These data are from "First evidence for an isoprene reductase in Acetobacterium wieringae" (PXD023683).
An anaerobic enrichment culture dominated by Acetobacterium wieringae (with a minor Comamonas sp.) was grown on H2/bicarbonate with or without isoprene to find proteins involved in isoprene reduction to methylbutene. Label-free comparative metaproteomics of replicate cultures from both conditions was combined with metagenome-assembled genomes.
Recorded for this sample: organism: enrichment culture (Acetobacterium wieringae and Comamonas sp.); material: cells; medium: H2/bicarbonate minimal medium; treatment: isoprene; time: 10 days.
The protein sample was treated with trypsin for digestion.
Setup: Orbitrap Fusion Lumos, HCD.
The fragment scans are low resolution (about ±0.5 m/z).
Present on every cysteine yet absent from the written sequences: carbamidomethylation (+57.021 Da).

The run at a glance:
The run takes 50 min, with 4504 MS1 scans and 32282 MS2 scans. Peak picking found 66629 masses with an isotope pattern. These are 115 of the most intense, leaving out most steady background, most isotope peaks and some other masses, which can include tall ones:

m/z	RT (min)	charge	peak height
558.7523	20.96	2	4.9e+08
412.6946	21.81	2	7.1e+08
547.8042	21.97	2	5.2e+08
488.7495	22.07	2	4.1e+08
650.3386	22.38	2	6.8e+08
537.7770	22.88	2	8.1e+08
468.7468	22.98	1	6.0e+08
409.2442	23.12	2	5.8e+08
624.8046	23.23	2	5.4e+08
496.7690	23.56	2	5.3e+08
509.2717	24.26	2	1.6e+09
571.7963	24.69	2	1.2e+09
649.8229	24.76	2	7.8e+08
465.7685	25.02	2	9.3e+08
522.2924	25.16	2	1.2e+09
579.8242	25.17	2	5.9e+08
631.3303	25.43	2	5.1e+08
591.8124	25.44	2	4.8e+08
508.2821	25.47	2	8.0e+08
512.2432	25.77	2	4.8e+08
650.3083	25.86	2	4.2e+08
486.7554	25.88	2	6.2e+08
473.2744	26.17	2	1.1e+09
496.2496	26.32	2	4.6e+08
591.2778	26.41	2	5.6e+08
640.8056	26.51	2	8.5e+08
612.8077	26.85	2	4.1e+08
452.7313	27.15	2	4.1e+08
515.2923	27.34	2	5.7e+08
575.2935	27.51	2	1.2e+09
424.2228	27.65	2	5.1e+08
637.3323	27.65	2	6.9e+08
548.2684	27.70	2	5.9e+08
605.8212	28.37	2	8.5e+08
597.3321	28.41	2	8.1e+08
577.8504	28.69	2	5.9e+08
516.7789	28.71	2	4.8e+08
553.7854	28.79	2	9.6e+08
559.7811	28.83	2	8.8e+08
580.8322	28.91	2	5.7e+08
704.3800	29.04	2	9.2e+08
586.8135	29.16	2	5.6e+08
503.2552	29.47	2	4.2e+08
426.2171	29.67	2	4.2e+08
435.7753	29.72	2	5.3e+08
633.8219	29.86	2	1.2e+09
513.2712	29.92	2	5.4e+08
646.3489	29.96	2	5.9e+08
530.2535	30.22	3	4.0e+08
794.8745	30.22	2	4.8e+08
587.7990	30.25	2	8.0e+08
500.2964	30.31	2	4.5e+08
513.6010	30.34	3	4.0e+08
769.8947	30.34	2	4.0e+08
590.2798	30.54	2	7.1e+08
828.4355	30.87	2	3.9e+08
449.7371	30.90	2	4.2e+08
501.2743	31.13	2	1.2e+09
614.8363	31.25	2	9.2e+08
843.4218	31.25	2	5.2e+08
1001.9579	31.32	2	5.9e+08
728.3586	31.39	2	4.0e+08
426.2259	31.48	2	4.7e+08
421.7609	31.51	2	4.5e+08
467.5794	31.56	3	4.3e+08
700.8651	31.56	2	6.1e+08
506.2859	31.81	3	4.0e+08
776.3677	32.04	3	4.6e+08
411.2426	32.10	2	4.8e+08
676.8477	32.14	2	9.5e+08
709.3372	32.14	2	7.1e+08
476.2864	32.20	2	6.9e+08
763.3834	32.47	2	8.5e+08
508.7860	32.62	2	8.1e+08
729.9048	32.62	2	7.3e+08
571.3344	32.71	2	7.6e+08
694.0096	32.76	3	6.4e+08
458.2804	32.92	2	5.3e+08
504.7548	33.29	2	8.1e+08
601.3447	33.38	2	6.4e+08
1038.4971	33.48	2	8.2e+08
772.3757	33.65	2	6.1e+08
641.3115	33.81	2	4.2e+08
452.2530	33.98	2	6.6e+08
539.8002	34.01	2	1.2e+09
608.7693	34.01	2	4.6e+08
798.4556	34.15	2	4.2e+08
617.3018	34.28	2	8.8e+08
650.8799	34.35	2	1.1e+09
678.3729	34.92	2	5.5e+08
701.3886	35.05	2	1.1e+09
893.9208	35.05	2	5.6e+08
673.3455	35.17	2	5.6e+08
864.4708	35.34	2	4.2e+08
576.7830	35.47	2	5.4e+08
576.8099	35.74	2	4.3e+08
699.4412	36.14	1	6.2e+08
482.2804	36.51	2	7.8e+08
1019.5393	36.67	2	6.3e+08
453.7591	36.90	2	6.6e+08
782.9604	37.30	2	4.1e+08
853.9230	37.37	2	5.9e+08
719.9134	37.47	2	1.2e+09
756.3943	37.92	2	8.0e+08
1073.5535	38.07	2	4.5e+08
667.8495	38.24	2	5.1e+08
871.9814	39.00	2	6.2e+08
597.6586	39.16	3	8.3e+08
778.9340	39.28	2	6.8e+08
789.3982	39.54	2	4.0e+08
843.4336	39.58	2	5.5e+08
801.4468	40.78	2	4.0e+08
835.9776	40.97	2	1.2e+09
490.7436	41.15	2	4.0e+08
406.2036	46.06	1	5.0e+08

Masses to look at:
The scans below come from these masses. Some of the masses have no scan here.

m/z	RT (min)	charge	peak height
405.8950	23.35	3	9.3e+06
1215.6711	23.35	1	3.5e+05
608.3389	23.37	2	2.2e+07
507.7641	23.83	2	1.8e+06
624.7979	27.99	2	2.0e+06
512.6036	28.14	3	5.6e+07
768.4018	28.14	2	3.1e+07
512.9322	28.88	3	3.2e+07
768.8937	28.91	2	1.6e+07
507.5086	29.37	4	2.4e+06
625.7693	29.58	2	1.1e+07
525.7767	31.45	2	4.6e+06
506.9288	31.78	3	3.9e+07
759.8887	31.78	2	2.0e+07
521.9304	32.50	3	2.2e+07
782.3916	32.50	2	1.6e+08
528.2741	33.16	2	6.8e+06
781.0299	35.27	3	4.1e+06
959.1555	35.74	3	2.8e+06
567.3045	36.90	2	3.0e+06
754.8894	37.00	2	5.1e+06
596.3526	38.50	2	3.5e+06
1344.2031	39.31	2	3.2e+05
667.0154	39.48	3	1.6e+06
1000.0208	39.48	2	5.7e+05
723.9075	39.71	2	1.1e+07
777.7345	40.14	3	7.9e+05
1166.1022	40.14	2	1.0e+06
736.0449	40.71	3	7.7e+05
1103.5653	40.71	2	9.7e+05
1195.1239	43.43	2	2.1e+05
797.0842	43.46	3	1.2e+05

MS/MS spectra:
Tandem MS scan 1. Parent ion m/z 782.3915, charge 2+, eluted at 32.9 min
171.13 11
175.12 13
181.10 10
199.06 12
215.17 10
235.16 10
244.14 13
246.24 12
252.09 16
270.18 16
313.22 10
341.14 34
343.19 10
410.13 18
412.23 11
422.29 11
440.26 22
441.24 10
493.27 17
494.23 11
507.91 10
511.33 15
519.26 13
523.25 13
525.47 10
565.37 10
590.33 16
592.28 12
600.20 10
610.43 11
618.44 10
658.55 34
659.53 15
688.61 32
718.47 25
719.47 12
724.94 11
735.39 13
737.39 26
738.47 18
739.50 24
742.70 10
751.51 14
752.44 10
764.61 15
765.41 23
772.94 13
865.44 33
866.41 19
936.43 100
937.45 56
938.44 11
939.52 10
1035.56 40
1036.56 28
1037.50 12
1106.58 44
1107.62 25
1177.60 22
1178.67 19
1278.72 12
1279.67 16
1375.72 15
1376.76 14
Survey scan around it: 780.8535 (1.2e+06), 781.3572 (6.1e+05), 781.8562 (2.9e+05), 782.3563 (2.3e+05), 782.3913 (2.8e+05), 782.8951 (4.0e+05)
Assigned peaks:
y1: 175.12
y5: 519.26
y6: 590.33
y7: 737.39
y8: 865.44
y9: 936.43
y10: 1035.56
y11: 1106.58
y12: 1177.60
y13: 1278.72
y14: 1375.72
y14++: 688.61
y3-H2O: 343.19
b2-H2O: 171.13
b5-H2O: 440.26
b6-H2O: 511.33
b7-H2O: 610.43
y8 isotope: 866.41
y9 isotope: 937.45
y10 isotope: 1036.56
y11 isotope: 1107.62
y12 isotope: 1178.67
y14 isotope: 1376.76
Best candidate: STPTAAVAQFASAGER
Est. probability: 0.99

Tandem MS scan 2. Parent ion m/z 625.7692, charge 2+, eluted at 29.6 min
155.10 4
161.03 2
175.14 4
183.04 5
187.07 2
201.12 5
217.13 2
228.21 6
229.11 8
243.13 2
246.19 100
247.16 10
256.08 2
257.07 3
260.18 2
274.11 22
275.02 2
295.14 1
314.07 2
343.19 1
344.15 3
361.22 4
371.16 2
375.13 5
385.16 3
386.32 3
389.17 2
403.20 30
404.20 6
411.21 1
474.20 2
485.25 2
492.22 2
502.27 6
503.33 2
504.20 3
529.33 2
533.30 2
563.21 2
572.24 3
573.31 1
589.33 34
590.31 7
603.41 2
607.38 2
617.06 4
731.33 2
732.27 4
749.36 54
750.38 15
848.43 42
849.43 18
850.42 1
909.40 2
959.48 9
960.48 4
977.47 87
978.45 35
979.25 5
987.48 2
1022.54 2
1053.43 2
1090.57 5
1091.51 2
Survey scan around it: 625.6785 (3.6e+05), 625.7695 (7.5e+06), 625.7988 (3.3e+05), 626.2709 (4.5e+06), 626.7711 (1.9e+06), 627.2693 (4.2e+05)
Assigned peaks:
y1: 175.14
y3: 361.22
y4: 492.22
y5: 589.33
y6: 749.36
y7: 848.43
y8: 977.47
y9: 1090.57
b2: 274.11
b3: 403.20
b4: 502.27
y2-H2O: 228.21
y2-NH3: 229.11
y3-NH3: 344.15
y5-NH3: 572.24
y6-NH3: 732.27
y8-H2O: 959.48
b3-H2O: 385.16
b8-H2O: 987.48
y2 or a2: 246.19
b3 isotope: 404.20
b4 isotope: 503.33
y5-NH3 isotope: 573.31
y5 isotope: 590.31
y6 isotope: 750.38
y7 isotope: 849.43
y8 isotope: 978.45
y9 isotope: 1091.51
Best candidate: CIEVCPMDAR
Est. probability: 0.99

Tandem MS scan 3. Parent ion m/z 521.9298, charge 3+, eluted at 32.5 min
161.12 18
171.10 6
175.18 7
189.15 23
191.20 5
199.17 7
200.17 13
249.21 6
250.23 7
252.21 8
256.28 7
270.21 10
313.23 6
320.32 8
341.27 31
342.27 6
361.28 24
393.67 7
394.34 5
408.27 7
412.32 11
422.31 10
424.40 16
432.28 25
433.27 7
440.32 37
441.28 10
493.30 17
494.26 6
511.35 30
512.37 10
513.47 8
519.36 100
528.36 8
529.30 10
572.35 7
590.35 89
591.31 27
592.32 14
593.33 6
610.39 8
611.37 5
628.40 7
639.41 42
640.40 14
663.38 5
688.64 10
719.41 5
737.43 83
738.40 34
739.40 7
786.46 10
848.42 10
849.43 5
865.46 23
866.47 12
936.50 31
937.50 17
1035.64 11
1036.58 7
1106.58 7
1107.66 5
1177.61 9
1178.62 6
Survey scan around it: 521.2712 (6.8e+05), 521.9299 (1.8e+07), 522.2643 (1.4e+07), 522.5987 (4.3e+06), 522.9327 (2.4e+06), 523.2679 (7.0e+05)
Same neutral mass as scan 1, in a different charge state and at about the same time. The peaks in common include that scan's y6, y7, y8, y9, y10, y11, y12 and y14++.
Assigned peaks:
y1: 175.18
y3: 361.28
y4: 432.28
y5: 519.36
y6: 590.35
y7: 737.43
y8: 865.46
y9: 936.50
y10: 1035.64
y11: 1106.58
y12: 1177.61
y13++: 639.41
y14++: 688.64
b2: 189.15
b6: 529.30
b7: 628.40
y6-H2O: 572.35
y7-H2O: 719.41
y8-NH3: 848.42
y8-H2O++: 424.40
b2-H2O: 171.10
b5-H2O: 440.32
b6-H2O: 511.35
b7-H2O: 610.39
b8-H2O++: 341.27
a2: 161.12
b5-H2O isotope: 441.28
b6-H2O isotope: 512.37
y6 isotope: 591.31
y7 isotope: 738.40
y8-NH3 isotope: 849.43
y8 isotope: 866.47
y9 isotope: 937.50
y10 isotope: 1036.58
y11 isotope: 1107.66
y12 isotope: 1178.62
Best candidate: STPTAAVAQFASAGER
Est. probability: 0.99

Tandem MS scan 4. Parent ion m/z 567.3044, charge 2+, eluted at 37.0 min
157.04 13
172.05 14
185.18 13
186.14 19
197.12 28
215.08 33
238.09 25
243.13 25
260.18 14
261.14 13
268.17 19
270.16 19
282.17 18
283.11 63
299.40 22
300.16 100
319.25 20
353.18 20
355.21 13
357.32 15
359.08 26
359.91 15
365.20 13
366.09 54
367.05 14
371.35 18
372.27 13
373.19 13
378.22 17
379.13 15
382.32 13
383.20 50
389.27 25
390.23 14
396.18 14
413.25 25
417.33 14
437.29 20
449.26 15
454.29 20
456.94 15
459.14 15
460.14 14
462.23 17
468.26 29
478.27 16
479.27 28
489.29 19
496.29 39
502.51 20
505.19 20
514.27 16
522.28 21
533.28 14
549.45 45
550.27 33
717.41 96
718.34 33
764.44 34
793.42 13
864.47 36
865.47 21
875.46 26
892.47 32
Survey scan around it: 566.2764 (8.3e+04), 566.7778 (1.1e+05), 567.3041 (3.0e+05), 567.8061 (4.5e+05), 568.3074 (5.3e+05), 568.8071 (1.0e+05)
Assigned peaks:
y3: 319.25
y5: 489.29
y7: 717.41
y8: 864.47
b2: 157.04
b3: 270.16
b4: 417.33
b5: 514.27
y2-H2O: 186.14
b5-H2O: 496.29
a4: 389.27
y7 isotope: 718.34
y8 isotope: 865.47
Best candidate: VGIFPMAVN[+0.9840]GK
Est. probability: 0.55

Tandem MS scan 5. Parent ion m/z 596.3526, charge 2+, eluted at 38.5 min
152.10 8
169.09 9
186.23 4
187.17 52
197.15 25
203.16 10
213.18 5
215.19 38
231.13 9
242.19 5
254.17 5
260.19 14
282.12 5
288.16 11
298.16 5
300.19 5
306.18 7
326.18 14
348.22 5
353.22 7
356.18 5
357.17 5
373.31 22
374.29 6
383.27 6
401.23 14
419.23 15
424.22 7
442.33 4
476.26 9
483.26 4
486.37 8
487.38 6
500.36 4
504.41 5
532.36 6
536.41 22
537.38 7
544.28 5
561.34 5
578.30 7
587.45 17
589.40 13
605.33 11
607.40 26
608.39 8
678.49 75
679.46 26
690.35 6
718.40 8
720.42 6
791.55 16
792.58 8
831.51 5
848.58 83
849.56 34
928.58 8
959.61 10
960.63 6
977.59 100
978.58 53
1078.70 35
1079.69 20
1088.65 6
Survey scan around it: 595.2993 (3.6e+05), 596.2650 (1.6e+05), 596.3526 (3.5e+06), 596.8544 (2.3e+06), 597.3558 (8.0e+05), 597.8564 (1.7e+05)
Assigned peaks:
y2: 260.19
y3: 373.31
y4: 536.41
y5: 607.40
y6: 678.49
y7: 791.55
y8: 848.58
y9: 977.59
y10: 1078.70
b2: 215.19
b4: 401.23
y2-H2O: 242.19
y5-H2O: 589.40
y8-NH3: 831.51
y9-H2O: 959.61
b2-H2O: 197.15
b3-H2O: 326.18
b4-H2O: 383.27
a2: 187.17
a5: 486.37
prec-H2O++: 587.45
y3 isotope: 374.29
y4 isotope: 537.38
y5 isotope: 608.39
y6 isotope: 679.46
y7 isotope: 792.58
y8 isotope: 849.56
y9 isotope: 978.58
y10 isotope: 1079.69
Best candidate: LTEGIAAYLLK
Est. probability: 0.99

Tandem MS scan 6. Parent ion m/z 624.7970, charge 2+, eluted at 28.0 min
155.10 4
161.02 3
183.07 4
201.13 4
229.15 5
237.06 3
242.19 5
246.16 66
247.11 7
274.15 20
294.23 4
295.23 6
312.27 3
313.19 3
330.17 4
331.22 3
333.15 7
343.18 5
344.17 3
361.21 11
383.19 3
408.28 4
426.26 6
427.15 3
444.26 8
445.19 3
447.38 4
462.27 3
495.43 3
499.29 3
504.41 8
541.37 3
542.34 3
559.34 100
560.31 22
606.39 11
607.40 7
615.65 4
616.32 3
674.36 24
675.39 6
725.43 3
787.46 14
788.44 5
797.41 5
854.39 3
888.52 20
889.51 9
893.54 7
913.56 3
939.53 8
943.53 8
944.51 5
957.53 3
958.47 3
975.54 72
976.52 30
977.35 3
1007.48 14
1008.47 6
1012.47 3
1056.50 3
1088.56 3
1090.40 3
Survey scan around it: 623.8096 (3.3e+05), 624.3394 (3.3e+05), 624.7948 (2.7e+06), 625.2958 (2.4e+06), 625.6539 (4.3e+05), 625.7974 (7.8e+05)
Assigned peaks:
y5: 559.34
y6: 674.36
y8: 888.52
y9: 975.54
y10: 1088.56
b2: 274.15
b3: 361.21
y5-H2O: 541.37
y5-NH3: 542.34
y9-H2O: 957.53
b3-H2O: 343.18
b10-H2O: 1056.50
a2: 246.16
y7 or b7: 787.46
y5 isotope: 560.31
y6 isotope: 675.39
y8 isotope: 889.51
y9 isotope: 976.52
Best candidate: CLSTIDPETGR
Est. probability: 0.99

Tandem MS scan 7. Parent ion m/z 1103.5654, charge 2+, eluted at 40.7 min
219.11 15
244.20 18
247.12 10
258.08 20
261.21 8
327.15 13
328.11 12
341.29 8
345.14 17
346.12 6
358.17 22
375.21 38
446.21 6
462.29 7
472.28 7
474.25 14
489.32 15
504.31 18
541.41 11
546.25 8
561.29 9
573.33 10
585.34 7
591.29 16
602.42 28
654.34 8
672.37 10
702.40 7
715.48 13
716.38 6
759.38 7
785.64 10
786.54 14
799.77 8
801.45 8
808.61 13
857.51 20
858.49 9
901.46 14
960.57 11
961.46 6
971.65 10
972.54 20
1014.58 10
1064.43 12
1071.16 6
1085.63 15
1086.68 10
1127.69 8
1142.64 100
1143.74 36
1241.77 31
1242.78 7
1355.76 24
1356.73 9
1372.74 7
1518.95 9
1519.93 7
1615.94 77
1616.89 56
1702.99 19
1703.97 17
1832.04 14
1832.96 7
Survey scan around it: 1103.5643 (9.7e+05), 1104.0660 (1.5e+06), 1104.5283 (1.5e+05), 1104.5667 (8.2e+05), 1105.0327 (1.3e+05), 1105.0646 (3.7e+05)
Assigned peaks:
y2: 244.20
y4: 489.32
y5: 602.42
y6: 715.48
y7: 786.54
y8: 857.51
y9: 972.54
y10: 1085.63
y11: 1142.64
y12: 1241.77
y13: 1355.76
y14: 1518.95
y15: 1615.94
y15++: 808.61
y16: 1702.99
y17: 1832.04
b2: 247.12
b3: 375.21
b4: 504.31
b5: 591.29
b9: 1064.43
y3-NH3: 341.29
y4-NH3: 472.28
y5-NH3: 585.34
y18-H2O++: 971.65
b5-H2O: 573.33
a2: 219.11
b3-NH3 or y3: 358.17
y6 isotope: 716.38
y8 isotope: 858.49
y10 isotope: 1086.68
y11 isotope: 1143.74
y12 isotope: 1242.78
y13 isotope: 1356.73
y14 isotope: 1519.93
y15 isotope: 1616.89
y16 isotope: 1703.97
y17 isotope: 1832.96
Best candidate: FVQESPYNVGLDAAILMNPK
Est. probability: 0.99

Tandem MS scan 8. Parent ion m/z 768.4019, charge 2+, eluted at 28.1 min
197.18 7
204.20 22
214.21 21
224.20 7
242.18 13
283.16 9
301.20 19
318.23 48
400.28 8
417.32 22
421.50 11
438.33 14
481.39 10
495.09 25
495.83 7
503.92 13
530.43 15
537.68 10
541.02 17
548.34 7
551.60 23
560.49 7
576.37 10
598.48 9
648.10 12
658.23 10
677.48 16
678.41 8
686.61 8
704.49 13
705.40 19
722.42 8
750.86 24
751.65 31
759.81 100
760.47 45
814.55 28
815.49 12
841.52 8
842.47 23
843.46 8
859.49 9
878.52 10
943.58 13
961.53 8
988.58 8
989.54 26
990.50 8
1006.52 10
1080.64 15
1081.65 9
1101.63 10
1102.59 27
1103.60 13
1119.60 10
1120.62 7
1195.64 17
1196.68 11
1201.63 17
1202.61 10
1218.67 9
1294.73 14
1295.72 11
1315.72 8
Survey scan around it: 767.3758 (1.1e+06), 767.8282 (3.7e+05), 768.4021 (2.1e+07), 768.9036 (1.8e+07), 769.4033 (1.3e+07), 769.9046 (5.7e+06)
Assigned peaks:
y2: 204.20
y3: 318.23
y4: 417.32
y5: 530.43
y6: 677.48
y7: 814.55
y8: 943.58
y9: 1080.64
y9++: 541.02
y10: 1195.64
y10++: 598.48
y11: 1294.73
y11++: 648.10
b2: 242.18
b6: 722.42
b7: 859.49
b8: 1006.52
b8++: 503.92
b9: 1119.60
b9++: 560.49
b10: 1218.67
y3-NH3: 301.20
y4-NH3: 400.28
b2-H2O: 224.20
b4-H2O: 438.33
b5-NH3: 576.37
b6-NH3: 705.40
b7-H2O: 841.52
b7-NH3: 842.47
b8-H2O: 988.58
b8-NH3: 989.54
b9-H2O: 1101.63
b9-NH3: 1102.59
b10-NH3: 1201.63
b11-NH3: 1315.72
a2: 214.21
y12++ or b6-H2O: 704.49
prec-H2O++: 759.81
y6 isotope: 678.41
y7 isotope: 815.49
b7-NH3 isotope: 843.46
b8-NH3 isotope: 990.50
y9 isotope: 1081.65
b9-NH3 isotope: 1103.60
b9 isotope: 1120.62
y10 isotope: 1196.68
b10-NH3 isotope: 1202.61
y11 isotope: 1295.72
Best candidate: QLVDHEHFLVNGK
Est. probability: 0.99

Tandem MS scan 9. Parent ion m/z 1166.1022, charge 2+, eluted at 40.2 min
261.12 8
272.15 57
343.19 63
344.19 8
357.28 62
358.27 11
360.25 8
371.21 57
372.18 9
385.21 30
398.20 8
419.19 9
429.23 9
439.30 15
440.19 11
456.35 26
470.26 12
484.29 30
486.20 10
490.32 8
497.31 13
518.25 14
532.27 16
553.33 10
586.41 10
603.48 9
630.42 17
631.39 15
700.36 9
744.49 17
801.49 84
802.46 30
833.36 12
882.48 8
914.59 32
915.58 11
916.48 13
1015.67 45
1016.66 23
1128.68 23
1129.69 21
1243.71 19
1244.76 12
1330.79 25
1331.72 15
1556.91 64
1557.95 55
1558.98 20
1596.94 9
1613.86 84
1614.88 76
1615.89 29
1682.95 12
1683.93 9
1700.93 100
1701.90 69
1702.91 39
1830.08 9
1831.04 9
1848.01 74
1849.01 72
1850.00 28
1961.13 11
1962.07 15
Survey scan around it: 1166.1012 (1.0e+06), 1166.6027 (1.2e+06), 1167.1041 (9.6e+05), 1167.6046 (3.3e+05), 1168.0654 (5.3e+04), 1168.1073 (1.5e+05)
Assigned peaks:
y3: 357.28
y4: 470.26
y5: 630.42
y6: 744.49
y7: 801.49
y8: 914.59
y9: 1015.67
y10: 1128.68
y11: 1243.71
y12: 1330.79
y14: 1556.91
y15: 1613.86
y16: 1700.93
y17: 1848.01
y18: 1961.13
b3: 272.15
b4: 371.21
b5: 484.29
b6: 631.39
y15-NH3: 1596.94
y16-H2O: 1682.95
b7-H2O: 700.36
a4: 343.19
a5: 456.35
a6: 603.48
y3 isotope: 358.27
b4 isotope: 372.18
y7 isotope: 802.46
y8 isotope: 915.58
y9 isotope: 1016.66
y11 isotope: 1244.76
y12 isotope: 1331.72
y14 isotope: 1557.95
y15 isotope: 1614.88
y17 isotope: 1849.01
y18 isotope: 1962.07
Best candidate: VGDVIFSGPESDITIGNCLPLK
Est. probability: 0.99

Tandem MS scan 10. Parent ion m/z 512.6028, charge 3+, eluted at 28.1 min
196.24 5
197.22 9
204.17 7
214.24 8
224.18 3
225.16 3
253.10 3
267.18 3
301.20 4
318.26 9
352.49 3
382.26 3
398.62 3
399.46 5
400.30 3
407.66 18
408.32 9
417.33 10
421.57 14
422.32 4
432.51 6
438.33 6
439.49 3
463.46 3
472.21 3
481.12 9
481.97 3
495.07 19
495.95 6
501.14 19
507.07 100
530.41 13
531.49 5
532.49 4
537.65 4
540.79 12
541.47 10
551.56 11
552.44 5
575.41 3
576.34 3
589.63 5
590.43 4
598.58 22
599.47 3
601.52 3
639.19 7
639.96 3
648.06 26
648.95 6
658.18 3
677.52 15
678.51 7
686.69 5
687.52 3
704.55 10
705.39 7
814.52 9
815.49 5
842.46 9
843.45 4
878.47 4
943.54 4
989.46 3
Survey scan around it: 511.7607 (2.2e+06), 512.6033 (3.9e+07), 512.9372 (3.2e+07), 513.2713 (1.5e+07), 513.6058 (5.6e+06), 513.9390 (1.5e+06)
The same neutral mass as scan 8, at another charge and at about the same time. The peaks in common include scan 8's y4, y5, y6, y7, y8, y9++, y10++ and y11++.
Assigned peaks:
y2: 204.17
y3: 318.26
y4: 417.33
y5: 530.41
y6: 677.52
y7: 814.52
y7++: 407.66
y8: 943.54
y9++: 540.79
y10++: 598.58
y11++: 648.06
y12++: 704.55
y3-NH3: 301.20
b2-H2O: 224.18
b4-H2O: 438.33
b5-H2O: 575.41
b7-NH3: 842.46
b8-H2O++: 495.07
b9-H2O++: 551.56
a2: 214.24
prec-H2O+++: 507.07
y5 isotope: 531.49
y6 isotope: 678.51
y7 isotope: 815.49
b7-NH3 isotope: 843.45
Best candidate: QLVDHEHFLVNGK
Est. probability: 0.99

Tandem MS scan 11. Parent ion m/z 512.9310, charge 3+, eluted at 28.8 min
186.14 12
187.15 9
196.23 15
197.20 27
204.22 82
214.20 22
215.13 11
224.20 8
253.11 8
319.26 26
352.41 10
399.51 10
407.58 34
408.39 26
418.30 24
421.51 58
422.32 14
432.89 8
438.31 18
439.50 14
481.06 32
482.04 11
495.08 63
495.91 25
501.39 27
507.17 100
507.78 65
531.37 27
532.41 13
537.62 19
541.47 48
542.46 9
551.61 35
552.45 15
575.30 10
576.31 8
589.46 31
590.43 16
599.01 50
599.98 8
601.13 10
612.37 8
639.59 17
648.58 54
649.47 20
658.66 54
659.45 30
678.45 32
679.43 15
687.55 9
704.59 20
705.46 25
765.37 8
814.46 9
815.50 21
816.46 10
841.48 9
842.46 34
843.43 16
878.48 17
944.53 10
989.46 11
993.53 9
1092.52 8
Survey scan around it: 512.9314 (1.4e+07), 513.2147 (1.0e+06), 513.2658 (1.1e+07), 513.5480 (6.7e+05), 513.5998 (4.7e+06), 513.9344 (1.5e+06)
Compared with scan 8, the neutral mass is about 0.98 Da heavier. Recurring here: that scan's y2, y9++ and y11++.
Assigned peaks:
y2: 204.22
y3: 319.26
y4: 418.30
y5: 531.37
y6: 678.45
y7: 815.50
y8: 944.53
y9++: 541.47
y10++: 599.01
y11++: 648.58
y11+++: 432.89
y2-H2O: 186.14
b2-H2O: 224.20
b4-H2O: 438.31
b7-H2O: 841.48
a2: 214.20
prec-H2O+++: 507.17
y5 isotope: 532.41
y6 isotope: 679.43
y7 isotope: 816.46
Best candidate: QLVDHEHFLVN[+0.9840]GK
Est. probability: 0.99

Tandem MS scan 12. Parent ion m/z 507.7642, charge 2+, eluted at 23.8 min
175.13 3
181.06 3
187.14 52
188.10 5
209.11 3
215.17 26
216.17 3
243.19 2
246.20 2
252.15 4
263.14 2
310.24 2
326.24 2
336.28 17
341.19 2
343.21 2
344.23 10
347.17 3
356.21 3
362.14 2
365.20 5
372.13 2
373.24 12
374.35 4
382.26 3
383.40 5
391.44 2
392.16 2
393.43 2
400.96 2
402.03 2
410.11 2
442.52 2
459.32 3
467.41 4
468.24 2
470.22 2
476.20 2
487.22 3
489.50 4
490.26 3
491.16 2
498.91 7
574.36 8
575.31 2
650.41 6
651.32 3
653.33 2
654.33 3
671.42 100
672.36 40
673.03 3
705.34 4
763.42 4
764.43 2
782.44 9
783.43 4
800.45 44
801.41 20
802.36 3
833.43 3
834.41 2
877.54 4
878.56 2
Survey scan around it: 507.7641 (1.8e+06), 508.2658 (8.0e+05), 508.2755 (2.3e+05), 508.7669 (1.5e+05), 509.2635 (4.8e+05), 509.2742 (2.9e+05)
Assigned peaks:
y1: 175.13
y3: 373.24
y4: 487.22
y5: 574.36
y6: 671.42
y6++: 336.28
y7: 800.45
b2: 215.17
b3: 344.23
y3-NH3: 356.21
y6-NH3: 654.33
y7-H2O: 782.44
b3-H2O: 326.24
a2: 187.14
y3 isotope: 374.35
y5 isotope: 575.31
y6 isotope: 672.36
y7 isotope: 801.41
Best candidate: TLEPSNPTR
Est. probability: 0.99

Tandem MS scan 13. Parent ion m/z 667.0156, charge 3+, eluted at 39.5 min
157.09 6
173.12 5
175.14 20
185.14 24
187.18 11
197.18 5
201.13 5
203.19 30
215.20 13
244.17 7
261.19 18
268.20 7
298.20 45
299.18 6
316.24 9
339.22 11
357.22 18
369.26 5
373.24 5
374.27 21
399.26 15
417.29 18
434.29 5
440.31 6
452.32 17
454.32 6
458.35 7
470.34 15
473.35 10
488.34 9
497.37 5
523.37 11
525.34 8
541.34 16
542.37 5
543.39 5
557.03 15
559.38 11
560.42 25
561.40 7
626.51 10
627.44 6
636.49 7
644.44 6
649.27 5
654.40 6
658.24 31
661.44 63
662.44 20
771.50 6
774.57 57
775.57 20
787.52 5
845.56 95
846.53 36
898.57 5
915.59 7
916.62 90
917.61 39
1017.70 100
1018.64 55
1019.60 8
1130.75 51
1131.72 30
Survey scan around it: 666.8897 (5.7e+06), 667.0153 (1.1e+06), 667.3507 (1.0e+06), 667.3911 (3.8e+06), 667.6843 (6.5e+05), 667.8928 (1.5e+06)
Assigned peaks:
y4: 417.29
y5: 488.34
y8: 787.52
y9: 915.59
b2: 201.13
y4-H2O: 399.26
y5-H2O: 470.34
b4-H2O: 369.26
a2: 173.12
y7 or b7: 658.24
prec-H2O+++: 661.44
Best candidate: AEGEAEAIITVQEAVANGVK
Est. probability: 0.90

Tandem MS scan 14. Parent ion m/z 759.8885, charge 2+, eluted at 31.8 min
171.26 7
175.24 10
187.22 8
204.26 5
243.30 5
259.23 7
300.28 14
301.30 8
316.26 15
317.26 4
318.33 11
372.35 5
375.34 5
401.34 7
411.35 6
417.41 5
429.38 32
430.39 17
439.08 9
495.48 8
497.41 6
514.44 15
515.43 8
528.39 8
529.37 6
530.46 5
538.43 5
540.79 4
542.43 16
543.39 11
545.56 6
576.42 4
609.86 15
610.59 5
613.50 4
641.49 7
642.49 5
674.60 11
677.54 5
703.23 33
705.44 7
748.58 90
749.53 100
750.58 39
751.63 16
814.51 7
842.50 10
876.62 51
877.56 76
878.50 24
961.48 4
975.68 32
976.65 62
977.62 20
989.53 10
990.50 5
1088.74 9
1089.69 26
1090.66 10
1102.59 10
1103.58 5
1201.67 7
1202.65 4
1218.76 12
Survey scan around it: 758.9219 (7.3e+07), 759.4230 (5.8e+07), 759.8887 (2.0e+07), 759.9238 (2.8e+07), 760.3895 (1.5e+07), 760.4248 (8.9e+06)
Compared with scan 10, this peptide measures about 17.02 Da lighter. Recurring here: scan 10's y2, y3, y4, y6 and y9++.
Assigned peaks:
y2: 204.26
y3: 318.33
y4: 417.41
y6: 677.54
y9++: 540.79
b4: 439.08
b5: 576.42
b6: 705.44
b7: 842.50
b8: 989.53
b9: 1102.59
b10: 1201.67
y2-NH3: 187.22
y3-H2O: 300.28
a4: 411.35
a8: 961.48
b8 isotope: 990.50
b9 isotope: 1103.58
b10 isotope: 1202.65
Best candidate: [-17.0265]-QLVDHEHFLVNGK
Est. probability: 0.99

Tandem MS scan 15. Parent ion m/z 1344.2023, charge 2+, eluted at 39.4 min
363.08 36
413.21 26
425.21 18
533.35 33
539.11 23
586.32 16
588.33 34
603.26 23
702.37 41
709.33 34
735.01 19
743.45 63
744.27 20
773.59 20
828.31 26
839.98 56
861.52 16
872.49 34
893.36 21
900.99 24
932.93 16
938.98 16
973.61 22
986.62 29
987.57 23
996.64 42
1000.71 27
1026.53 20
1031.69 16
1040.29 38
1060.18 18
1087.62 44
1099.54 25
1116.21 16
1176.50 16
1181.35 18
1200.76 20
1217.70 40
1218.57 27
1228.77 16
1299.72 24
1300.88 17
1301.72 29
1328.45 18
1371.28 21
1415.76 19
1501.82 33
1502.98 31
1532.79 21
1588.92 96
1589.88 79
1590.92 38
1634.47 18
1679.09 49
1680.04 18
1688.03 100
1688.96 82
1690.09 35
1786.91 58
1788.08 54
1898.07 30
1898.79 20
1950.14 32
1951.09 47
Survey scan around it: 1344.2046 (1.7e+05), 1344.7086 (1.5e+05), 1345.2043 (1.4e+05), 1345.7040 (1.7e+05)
Assigned peaks:
y3: 363.08
y5: 533.35
y7: 743.45
y8: 872.49
y9: 986.62
y10: 1087.62
y11: 1200.76
y12: 1299.72
y14: 1501.82
y15: 1588.92
y16: 1688.03
y17: 1786.91
y18: 1950.14
b4: 413.21
b9: 1000.71
b10: 1099.54
y7 isotope: 744.27
y9 isotope: 987.57
y12 isotope: 1300.88
y14 isotope: 1502.98
y15 isotope: 1589.88
y16 isotope: 1688.96
y17 isotope: 1788.08
y18 isotope: 1951.09
Best candidate: VAQNPDLYVVSSDVLTNEPIGITSR
Est. probability: 0.99

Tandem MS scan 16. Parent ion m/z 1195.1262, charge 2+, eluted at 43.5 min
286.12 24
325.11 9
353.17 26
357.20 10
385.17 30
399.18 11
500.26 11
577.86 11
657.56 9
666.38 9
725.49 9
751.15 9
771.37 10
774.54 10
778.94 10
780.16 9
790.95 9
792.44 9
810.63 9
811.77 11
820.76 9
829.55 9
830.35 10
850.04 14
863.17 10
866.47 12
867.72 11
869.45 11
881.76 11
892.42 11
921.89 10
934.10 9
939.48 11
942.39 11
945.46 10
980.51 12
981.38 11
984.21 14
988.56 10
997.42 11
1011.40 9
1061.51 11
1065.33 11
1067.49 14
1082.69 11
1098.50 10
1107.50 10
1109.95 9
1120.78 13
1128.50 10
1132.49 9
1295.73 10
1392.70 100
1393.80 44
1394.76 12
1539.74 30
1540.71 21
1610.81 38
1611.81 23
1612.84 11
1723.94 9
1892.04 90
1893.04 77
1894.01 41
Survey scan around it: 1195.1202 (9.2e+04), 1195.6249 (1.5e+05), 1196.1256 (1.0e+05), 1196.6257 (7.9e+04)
Assigned peaks:
y9: 980.51
y10: 1067.49
y12: 1295.73
y13: 1392.70
y14: 1539.74
y15: 1610.81
y16: 1723.94
y18: 1892.04
b3: 286.12
b4: 385.17
b7: 666.38
a4: 357.20
y13 isotope: 1393.80
y14 isotope: 1540.71
y15 isotope: 1611.81
y18 isotope: 1893.04
Best candidate: ADVVLPALAFPEVSGTFVNTEGR
Est. probability: 0.90

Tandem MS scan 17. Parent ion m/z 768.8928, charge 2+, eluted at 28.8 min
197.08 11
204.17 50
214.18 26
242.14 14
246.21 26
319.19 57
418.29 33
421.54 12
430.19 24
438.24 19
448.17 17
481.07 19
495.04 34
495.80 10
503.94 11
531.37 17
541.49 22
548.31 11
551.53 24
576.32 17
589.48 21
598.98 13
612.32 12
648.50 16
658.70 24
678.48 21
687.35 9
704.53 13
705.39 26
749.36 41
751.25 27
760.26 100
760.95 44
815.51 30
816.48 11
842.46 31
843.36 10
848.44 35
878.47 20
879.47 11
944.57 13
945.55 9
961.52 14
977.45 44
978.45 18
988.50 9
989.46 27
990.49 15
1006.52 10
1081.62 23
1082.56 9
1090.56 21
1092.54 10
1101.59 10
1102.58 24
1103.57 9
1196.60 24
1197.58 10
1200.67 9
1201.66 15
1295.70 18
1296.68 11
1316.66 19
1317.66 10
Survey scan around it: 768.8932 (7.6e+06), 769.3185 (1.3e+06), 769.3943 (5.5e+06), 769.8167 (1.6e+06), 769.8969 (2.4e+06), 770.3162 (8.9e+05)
The same neutral mass as scan 11, in a different charge state and at about the same time. Shared peaks include scan 11's y4, y5, y6, y7, y8, y9++, y10++ and y11++.
Assigned peaks:
y2: 204.17
y3: 319.19
y4: 418.29
y5: 531.37
y6: 678.48
y7: 815.51
y8: 944.57
y9: 1081.62
y9++: 541.49
y10: 1196.60
y10++: 598.98
y11: 1295.70
y11++: 648.50
b2: 242.14
b8: 1006.52
b8++: 503.94
b4-H2O: 438.24
b5-NH3: 576.32
b6-NH3: 705.39
b7-NH3: 842.46
b8-H2O: 988.50
b8-NH3: 989.46
b9-H2O: 1101.59
b9-NH3: 1102.58
b10-H2O: 1200.67
b10-NH3: 1201.66
b11-NH3: 1316.66
a2: 214.18
prec-H2O++: 760.26
y7 isotope: 816.48
b7-NH3 isotope: 843.36
y8 isotope: 945.55
b8-NH3 isotope: 990.49
y9 isotope: 1082.56
b9-NH3 isotope: 1103.57
y10 isotope: 1197.58
y11 isotope: 1296.68
b11-NH3 isotope: 1317.66
Best candidate: QLVDHEHFLVN[+0.9840]GK
Est. probability: 0.99

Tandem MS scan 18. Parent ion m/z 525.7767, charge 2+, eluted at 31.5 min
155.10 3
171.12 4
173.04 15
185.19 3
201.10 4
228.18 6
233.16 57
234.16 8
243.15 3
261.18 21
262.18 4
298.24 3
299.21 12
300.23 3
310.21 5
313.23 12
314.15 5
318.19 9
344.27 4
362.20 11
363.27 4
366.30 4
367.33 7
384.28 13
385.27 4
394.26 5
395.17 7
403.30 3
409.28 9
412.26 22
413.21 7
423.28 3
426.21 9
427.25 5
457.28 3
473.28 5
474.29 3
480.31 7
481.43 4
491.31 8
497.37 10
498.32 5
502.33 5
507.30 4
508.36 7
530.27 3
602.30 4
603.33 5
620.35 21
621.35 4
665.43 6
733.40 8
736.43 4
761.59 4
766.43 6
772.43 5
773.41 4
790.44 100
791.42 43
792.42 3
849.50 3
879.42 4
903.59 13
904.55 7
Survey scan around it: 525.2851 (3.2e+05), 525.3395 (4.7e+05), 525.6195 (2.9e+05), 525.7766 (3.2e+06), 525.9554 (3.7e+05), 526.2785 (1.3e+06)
Assigned peaks:
y3: 362.20
y4: 491.31
y5: 620.35
y6: 733.40
y7: 790.44
y8: 903.59
b3: 318.19
y3-H2O: 344.27
y4-H2O: 473.28
y5-H2O: 602.30
y5-NH3: 603.33
a2: 233.16
a4: 403.30
y2 or b2: 261.18
y3 isotope: 363.27
y5 isotope: 621.35
y7 isotope: 791.42
Best candidate: FLGIEETNK
Est. probability: 0.99

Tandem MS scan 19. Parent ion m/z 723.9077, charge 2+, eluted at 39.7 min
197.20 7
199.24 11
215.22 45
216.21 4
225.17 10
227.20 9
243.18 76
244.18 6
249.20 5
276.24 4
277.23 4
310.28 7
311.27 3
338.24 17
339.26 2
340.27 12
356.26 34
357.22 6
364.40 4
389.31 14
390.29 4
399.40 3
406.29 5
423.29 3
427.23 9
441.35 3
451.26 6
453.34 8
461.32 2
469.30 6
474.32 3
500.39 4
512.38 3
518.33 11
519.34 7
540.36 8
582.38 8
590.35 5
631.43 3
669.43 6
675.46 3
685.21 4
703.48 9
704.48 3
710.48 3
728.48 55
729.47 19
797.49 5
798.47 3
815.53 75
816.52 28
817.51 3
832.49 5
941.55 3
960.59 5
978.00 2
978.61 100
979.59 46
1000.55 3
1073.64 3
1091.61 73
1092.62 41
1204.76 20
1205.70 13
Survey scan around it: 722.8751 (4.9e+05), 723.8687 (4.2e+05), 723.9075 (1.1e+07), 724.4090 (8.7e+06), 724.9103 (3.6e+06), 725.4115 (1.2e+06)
Assigned peaks:
y2: 276.24
y3: 389.31
y4: 518.33
y5: 631.43
y6: 728.48
y7: 815.53
y8: 978.61
y9: 1091.61
y10: 1204.76
b2: 243.18
b3: 356.26
b4: 469.30
b7: 816.52
y4-H2O: 500.39
y6-H2O: 710.48
y7-H2O: 797.49
y8-H2O: 960.59
y9-H2O: 1073.64
b2-H2O: 225.17
b3-H2O: 338.24
b4-H2O: 451.26
a2: 215.22
a4: 441.35
b3 isotope: 357.22
y3 isotope: 390.29
y6 isotope: 729.47
b7 isotope: 817.51
y8 isotope: 979.59
y9 isotope: 1092.62
y10 isotope: 1205.70
Best candidate: ELILYSPLELEK
Est. probability: 0.99

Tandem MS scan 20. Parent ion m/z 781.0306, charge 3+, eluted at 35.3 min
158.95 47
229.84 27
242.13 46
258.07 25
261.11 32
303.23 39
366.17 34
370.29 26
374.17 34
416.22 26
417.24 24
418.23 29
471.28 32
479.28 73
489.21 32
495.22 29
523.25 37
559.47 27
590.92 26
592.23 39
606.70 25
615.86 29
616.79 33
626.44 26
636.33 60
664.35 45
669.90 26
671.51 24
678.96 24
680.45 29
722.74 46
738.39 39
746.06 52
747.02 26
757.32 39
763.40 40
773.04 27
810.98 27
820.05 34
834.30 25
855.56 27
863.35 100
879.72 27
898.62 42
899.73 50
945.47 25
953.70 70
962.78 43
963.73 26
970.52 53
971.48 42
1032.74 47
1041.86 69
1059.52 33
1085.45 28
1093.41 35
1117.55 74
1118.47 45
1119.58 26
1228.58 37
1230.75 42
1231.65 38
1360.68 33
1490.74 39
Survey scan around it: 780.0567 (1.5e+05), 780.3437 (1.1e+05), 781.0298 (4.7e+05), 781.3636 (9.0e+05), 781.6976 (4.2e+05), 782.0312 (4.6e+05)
Assigned peaks:
y3: 374.17
y4: 489.21
y5: 626.44
y7: 855.56
y8: 970.52
y9: 1117.55
y9++: 559.47
y10: 1230.75
y10++: 615.86
y11++: 680.45
y12: 1490.74
y12++: 746.06
y14++: 863.35
y15++: 898.62
y16++: 962.78
y18++: 1041.86
b5: 418.23
y11-H2O++: 671.51
b3-H2O: 242.13
b9-NH3: 834.30
y8 isotope: 971.48
y9 isotope: 1118.47
y10 isotope: 1231.65
Best candidate: GTTGTQASFMELFDNDHDKVK
Est. probability: 0.99

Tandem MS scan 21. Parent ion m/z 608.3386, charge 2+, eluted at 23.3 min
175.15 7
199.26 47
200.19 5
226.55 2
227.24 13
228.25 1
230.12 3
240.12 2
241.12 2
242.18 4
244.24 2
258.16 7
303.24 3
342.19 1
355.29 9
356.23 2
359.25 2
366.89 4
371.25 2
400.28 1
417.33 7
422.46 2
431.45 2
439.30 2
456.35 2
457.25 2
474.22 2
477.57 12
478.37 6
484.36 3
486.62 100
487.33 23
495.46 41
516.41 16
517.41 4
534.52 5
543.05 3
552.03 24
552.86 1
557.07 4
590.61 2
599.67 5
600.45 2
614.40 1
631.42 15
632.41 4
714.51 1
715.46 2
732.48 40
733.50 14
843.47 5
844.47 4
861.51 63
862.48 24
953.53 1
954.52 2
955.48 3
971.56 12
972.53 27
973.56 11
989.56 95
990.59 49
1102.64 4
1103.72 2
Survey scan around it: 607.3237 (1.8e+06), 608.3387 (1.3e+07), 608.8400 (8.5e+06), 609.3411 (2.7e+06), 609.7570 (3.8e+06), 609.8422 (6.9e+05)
Assigned peaks:
y1: 175.15
y2: 303.24
y3: 417.33
y4: 516.41
y5: 631.42
y6: 732.48
y6++: 366.89
y7: 861.51
y8: 989.56
y8++: 495.46
y9: 1102.64
y9++: 552.03
b2: 227.24
b3: 355.29
b4: 484.36
y7-H2O: 843.47
y8-H2O: 971.56
y8-NH3: 972.53
a2: 199.26
b3 isotope: 356.23
y4 isotope: 517.41
y5 isotope: 632.41
y6 isotope: 733.50
y7 isotope: 862.48
y8-NH3 isotope: 973.56
y8 isotope: 990.59
y9 isotope: 1103.72
Best candidate: LIQETDVNKR
Est. probability: 0.99

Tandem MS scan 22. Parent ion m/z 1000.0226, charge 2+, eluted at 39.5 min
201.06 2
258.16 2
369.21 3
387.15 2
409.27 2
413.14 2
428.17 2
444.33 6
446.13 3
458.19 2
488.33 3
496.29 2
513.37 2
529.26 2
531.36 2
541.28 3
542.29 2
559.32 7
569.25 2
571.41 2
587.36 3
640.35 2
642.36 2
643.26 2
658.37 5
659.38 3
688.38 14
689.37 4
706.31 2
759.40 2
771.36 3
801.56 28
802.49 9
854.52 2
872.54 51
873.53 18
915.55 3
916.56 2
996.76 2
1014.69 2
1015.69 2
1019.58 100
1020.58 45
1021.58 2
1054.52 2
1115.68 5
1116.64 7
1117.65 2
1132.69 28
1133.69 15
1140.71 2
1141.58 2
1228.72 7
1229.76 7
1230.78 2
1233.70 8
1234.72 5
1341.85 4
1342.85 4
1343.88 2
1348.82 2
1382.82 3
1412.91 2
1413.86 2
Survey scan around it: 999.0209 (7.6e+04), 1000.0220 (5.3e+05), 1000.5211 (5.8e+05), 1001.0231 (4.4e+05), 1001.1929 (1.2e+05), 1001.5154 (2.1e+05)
Same neutral mass as scan 13, at another charge and at about the same time. The peaks in common include that scan's b2, y5 and y9.
Assigned peaks:
y5: 488.33
y9: 915.55
y11: 1115.68
y12: 1228.72
b2: 201.06
b3: 258.16
b4: 387.15
b5: 458.19
b8: 771.36
y10-H2O: 996.76
b4-H2O: 369.21
b6-H2O: 569.25
a6: 559.32
Best candidate: AEGEAEAIITVQEAVANGVK
Est. probability: 0.85

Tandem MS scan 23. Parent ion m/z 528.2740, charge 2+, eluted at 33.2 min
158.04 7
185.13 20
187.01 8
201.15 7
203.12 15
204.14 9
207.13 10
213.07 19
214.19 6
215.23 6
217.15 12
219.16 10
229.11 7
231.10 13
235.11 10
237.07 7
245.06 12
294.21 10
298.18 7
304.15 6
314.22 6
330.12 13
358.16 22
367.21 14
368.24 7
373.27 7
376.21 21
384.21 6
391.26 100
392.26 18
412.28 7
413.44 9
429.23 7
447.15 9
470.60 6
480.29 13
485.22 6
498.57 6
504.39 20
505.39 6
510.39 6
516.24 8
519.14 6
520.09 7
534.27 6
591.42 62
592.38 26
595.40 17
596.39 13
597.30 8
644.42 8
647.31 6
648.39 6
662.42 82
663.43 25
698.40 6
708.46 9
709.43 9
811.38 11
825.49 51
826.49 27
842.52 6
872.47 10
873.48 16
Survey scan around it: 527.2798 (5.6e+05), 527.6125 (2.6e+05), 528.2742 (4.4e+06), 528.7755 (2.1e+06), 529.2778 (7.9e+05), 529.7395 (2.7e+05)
Assigned peaks:
y2: 294.21
y3: 391.26
y4: 504.39
y5: 591.42
y6: 662.42
y7: 825.49
y7++: 413.44
b2: 231.10
y3-H2O: 373.27
y6-H2O: 644.42
b2-H2O: 213.07
b3-H2O: 376.21
b4-H2O: 447.15
b5-H2O: 534.27
b6-H2O: 647.31
a2: 203.12
y3 isotope: 392.26
y4 isotope: 505.39
y5 isotope: 592.38
y6 isotope: 663.43
y7 isotope: 826.49
Best candidate: ETYASLPFK
Est. probability: 0.99

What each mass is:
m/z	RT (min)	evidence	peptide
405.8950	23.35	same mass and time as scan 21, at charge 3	LIQETDVNKR
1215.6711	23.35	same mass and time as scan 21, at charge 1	LIQETDVNKR
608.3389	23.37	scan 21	LIQETDVNKR
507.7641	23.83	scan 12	TLEPSNPTR
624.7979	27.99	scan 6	CLSTIDPETGR
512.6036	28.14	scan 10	QLVDHEHFLVNGK
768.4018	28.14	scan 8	QLVDHEHFLVNGK
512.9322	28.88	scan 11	QLVDHEHFLVN[+0.9840]GK
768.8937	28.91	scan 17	QLVDHEHFLVN[+0.9840]GK
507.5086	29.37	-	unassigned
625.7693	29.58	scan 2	CIEVCPMDAR
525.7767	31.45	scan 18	FLGIEETNK
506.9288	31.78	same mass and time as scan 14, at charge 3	[-17.0265]-QLVDHEHFLVNGK
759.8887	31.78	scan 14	[-17.0265]-QLVDHEHFLVNGK
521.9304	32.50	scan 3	STPTAAVAQFASAGER
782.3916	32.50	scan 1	STPTAAVAQFASAGER
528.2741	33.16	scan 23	ETYASLPFK
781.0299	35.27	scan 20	GTTGTQASFMELFDNDHDKVK
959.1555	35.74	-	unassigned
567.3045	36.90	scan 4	VGIFPMAVN[+0.9840]GK (uncertain)
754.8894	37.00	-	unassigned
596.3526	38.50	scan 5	LTEGIAAYLLK
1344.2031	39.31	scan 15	VAQNPDLYVVSSDVLTNEPIGITSR
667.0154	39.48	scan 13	AEGEAEAIITVQEAVANGVK
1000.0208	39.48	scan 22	AEGEAEAIITVQEAVANGVK
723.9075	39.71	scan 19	ELILYSPLELEK
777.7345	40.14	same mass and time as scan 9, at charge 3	VGDVIFSGPESDITIGNCLPLK
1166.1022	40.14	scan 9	VGDVIFSGPESDITIGNCLPLK
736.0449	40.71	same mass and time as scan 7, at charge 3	FVQESPYNVGLDAAILMNPK
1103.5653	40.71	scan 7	FVQESPYNVGLDAAILMNPK
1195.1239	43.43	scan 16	ADVVLPALAFPEVSGTFVNTEGR
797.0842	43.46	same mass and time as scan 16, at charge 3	ADVVLPALAFPEVSGTFVNTEGR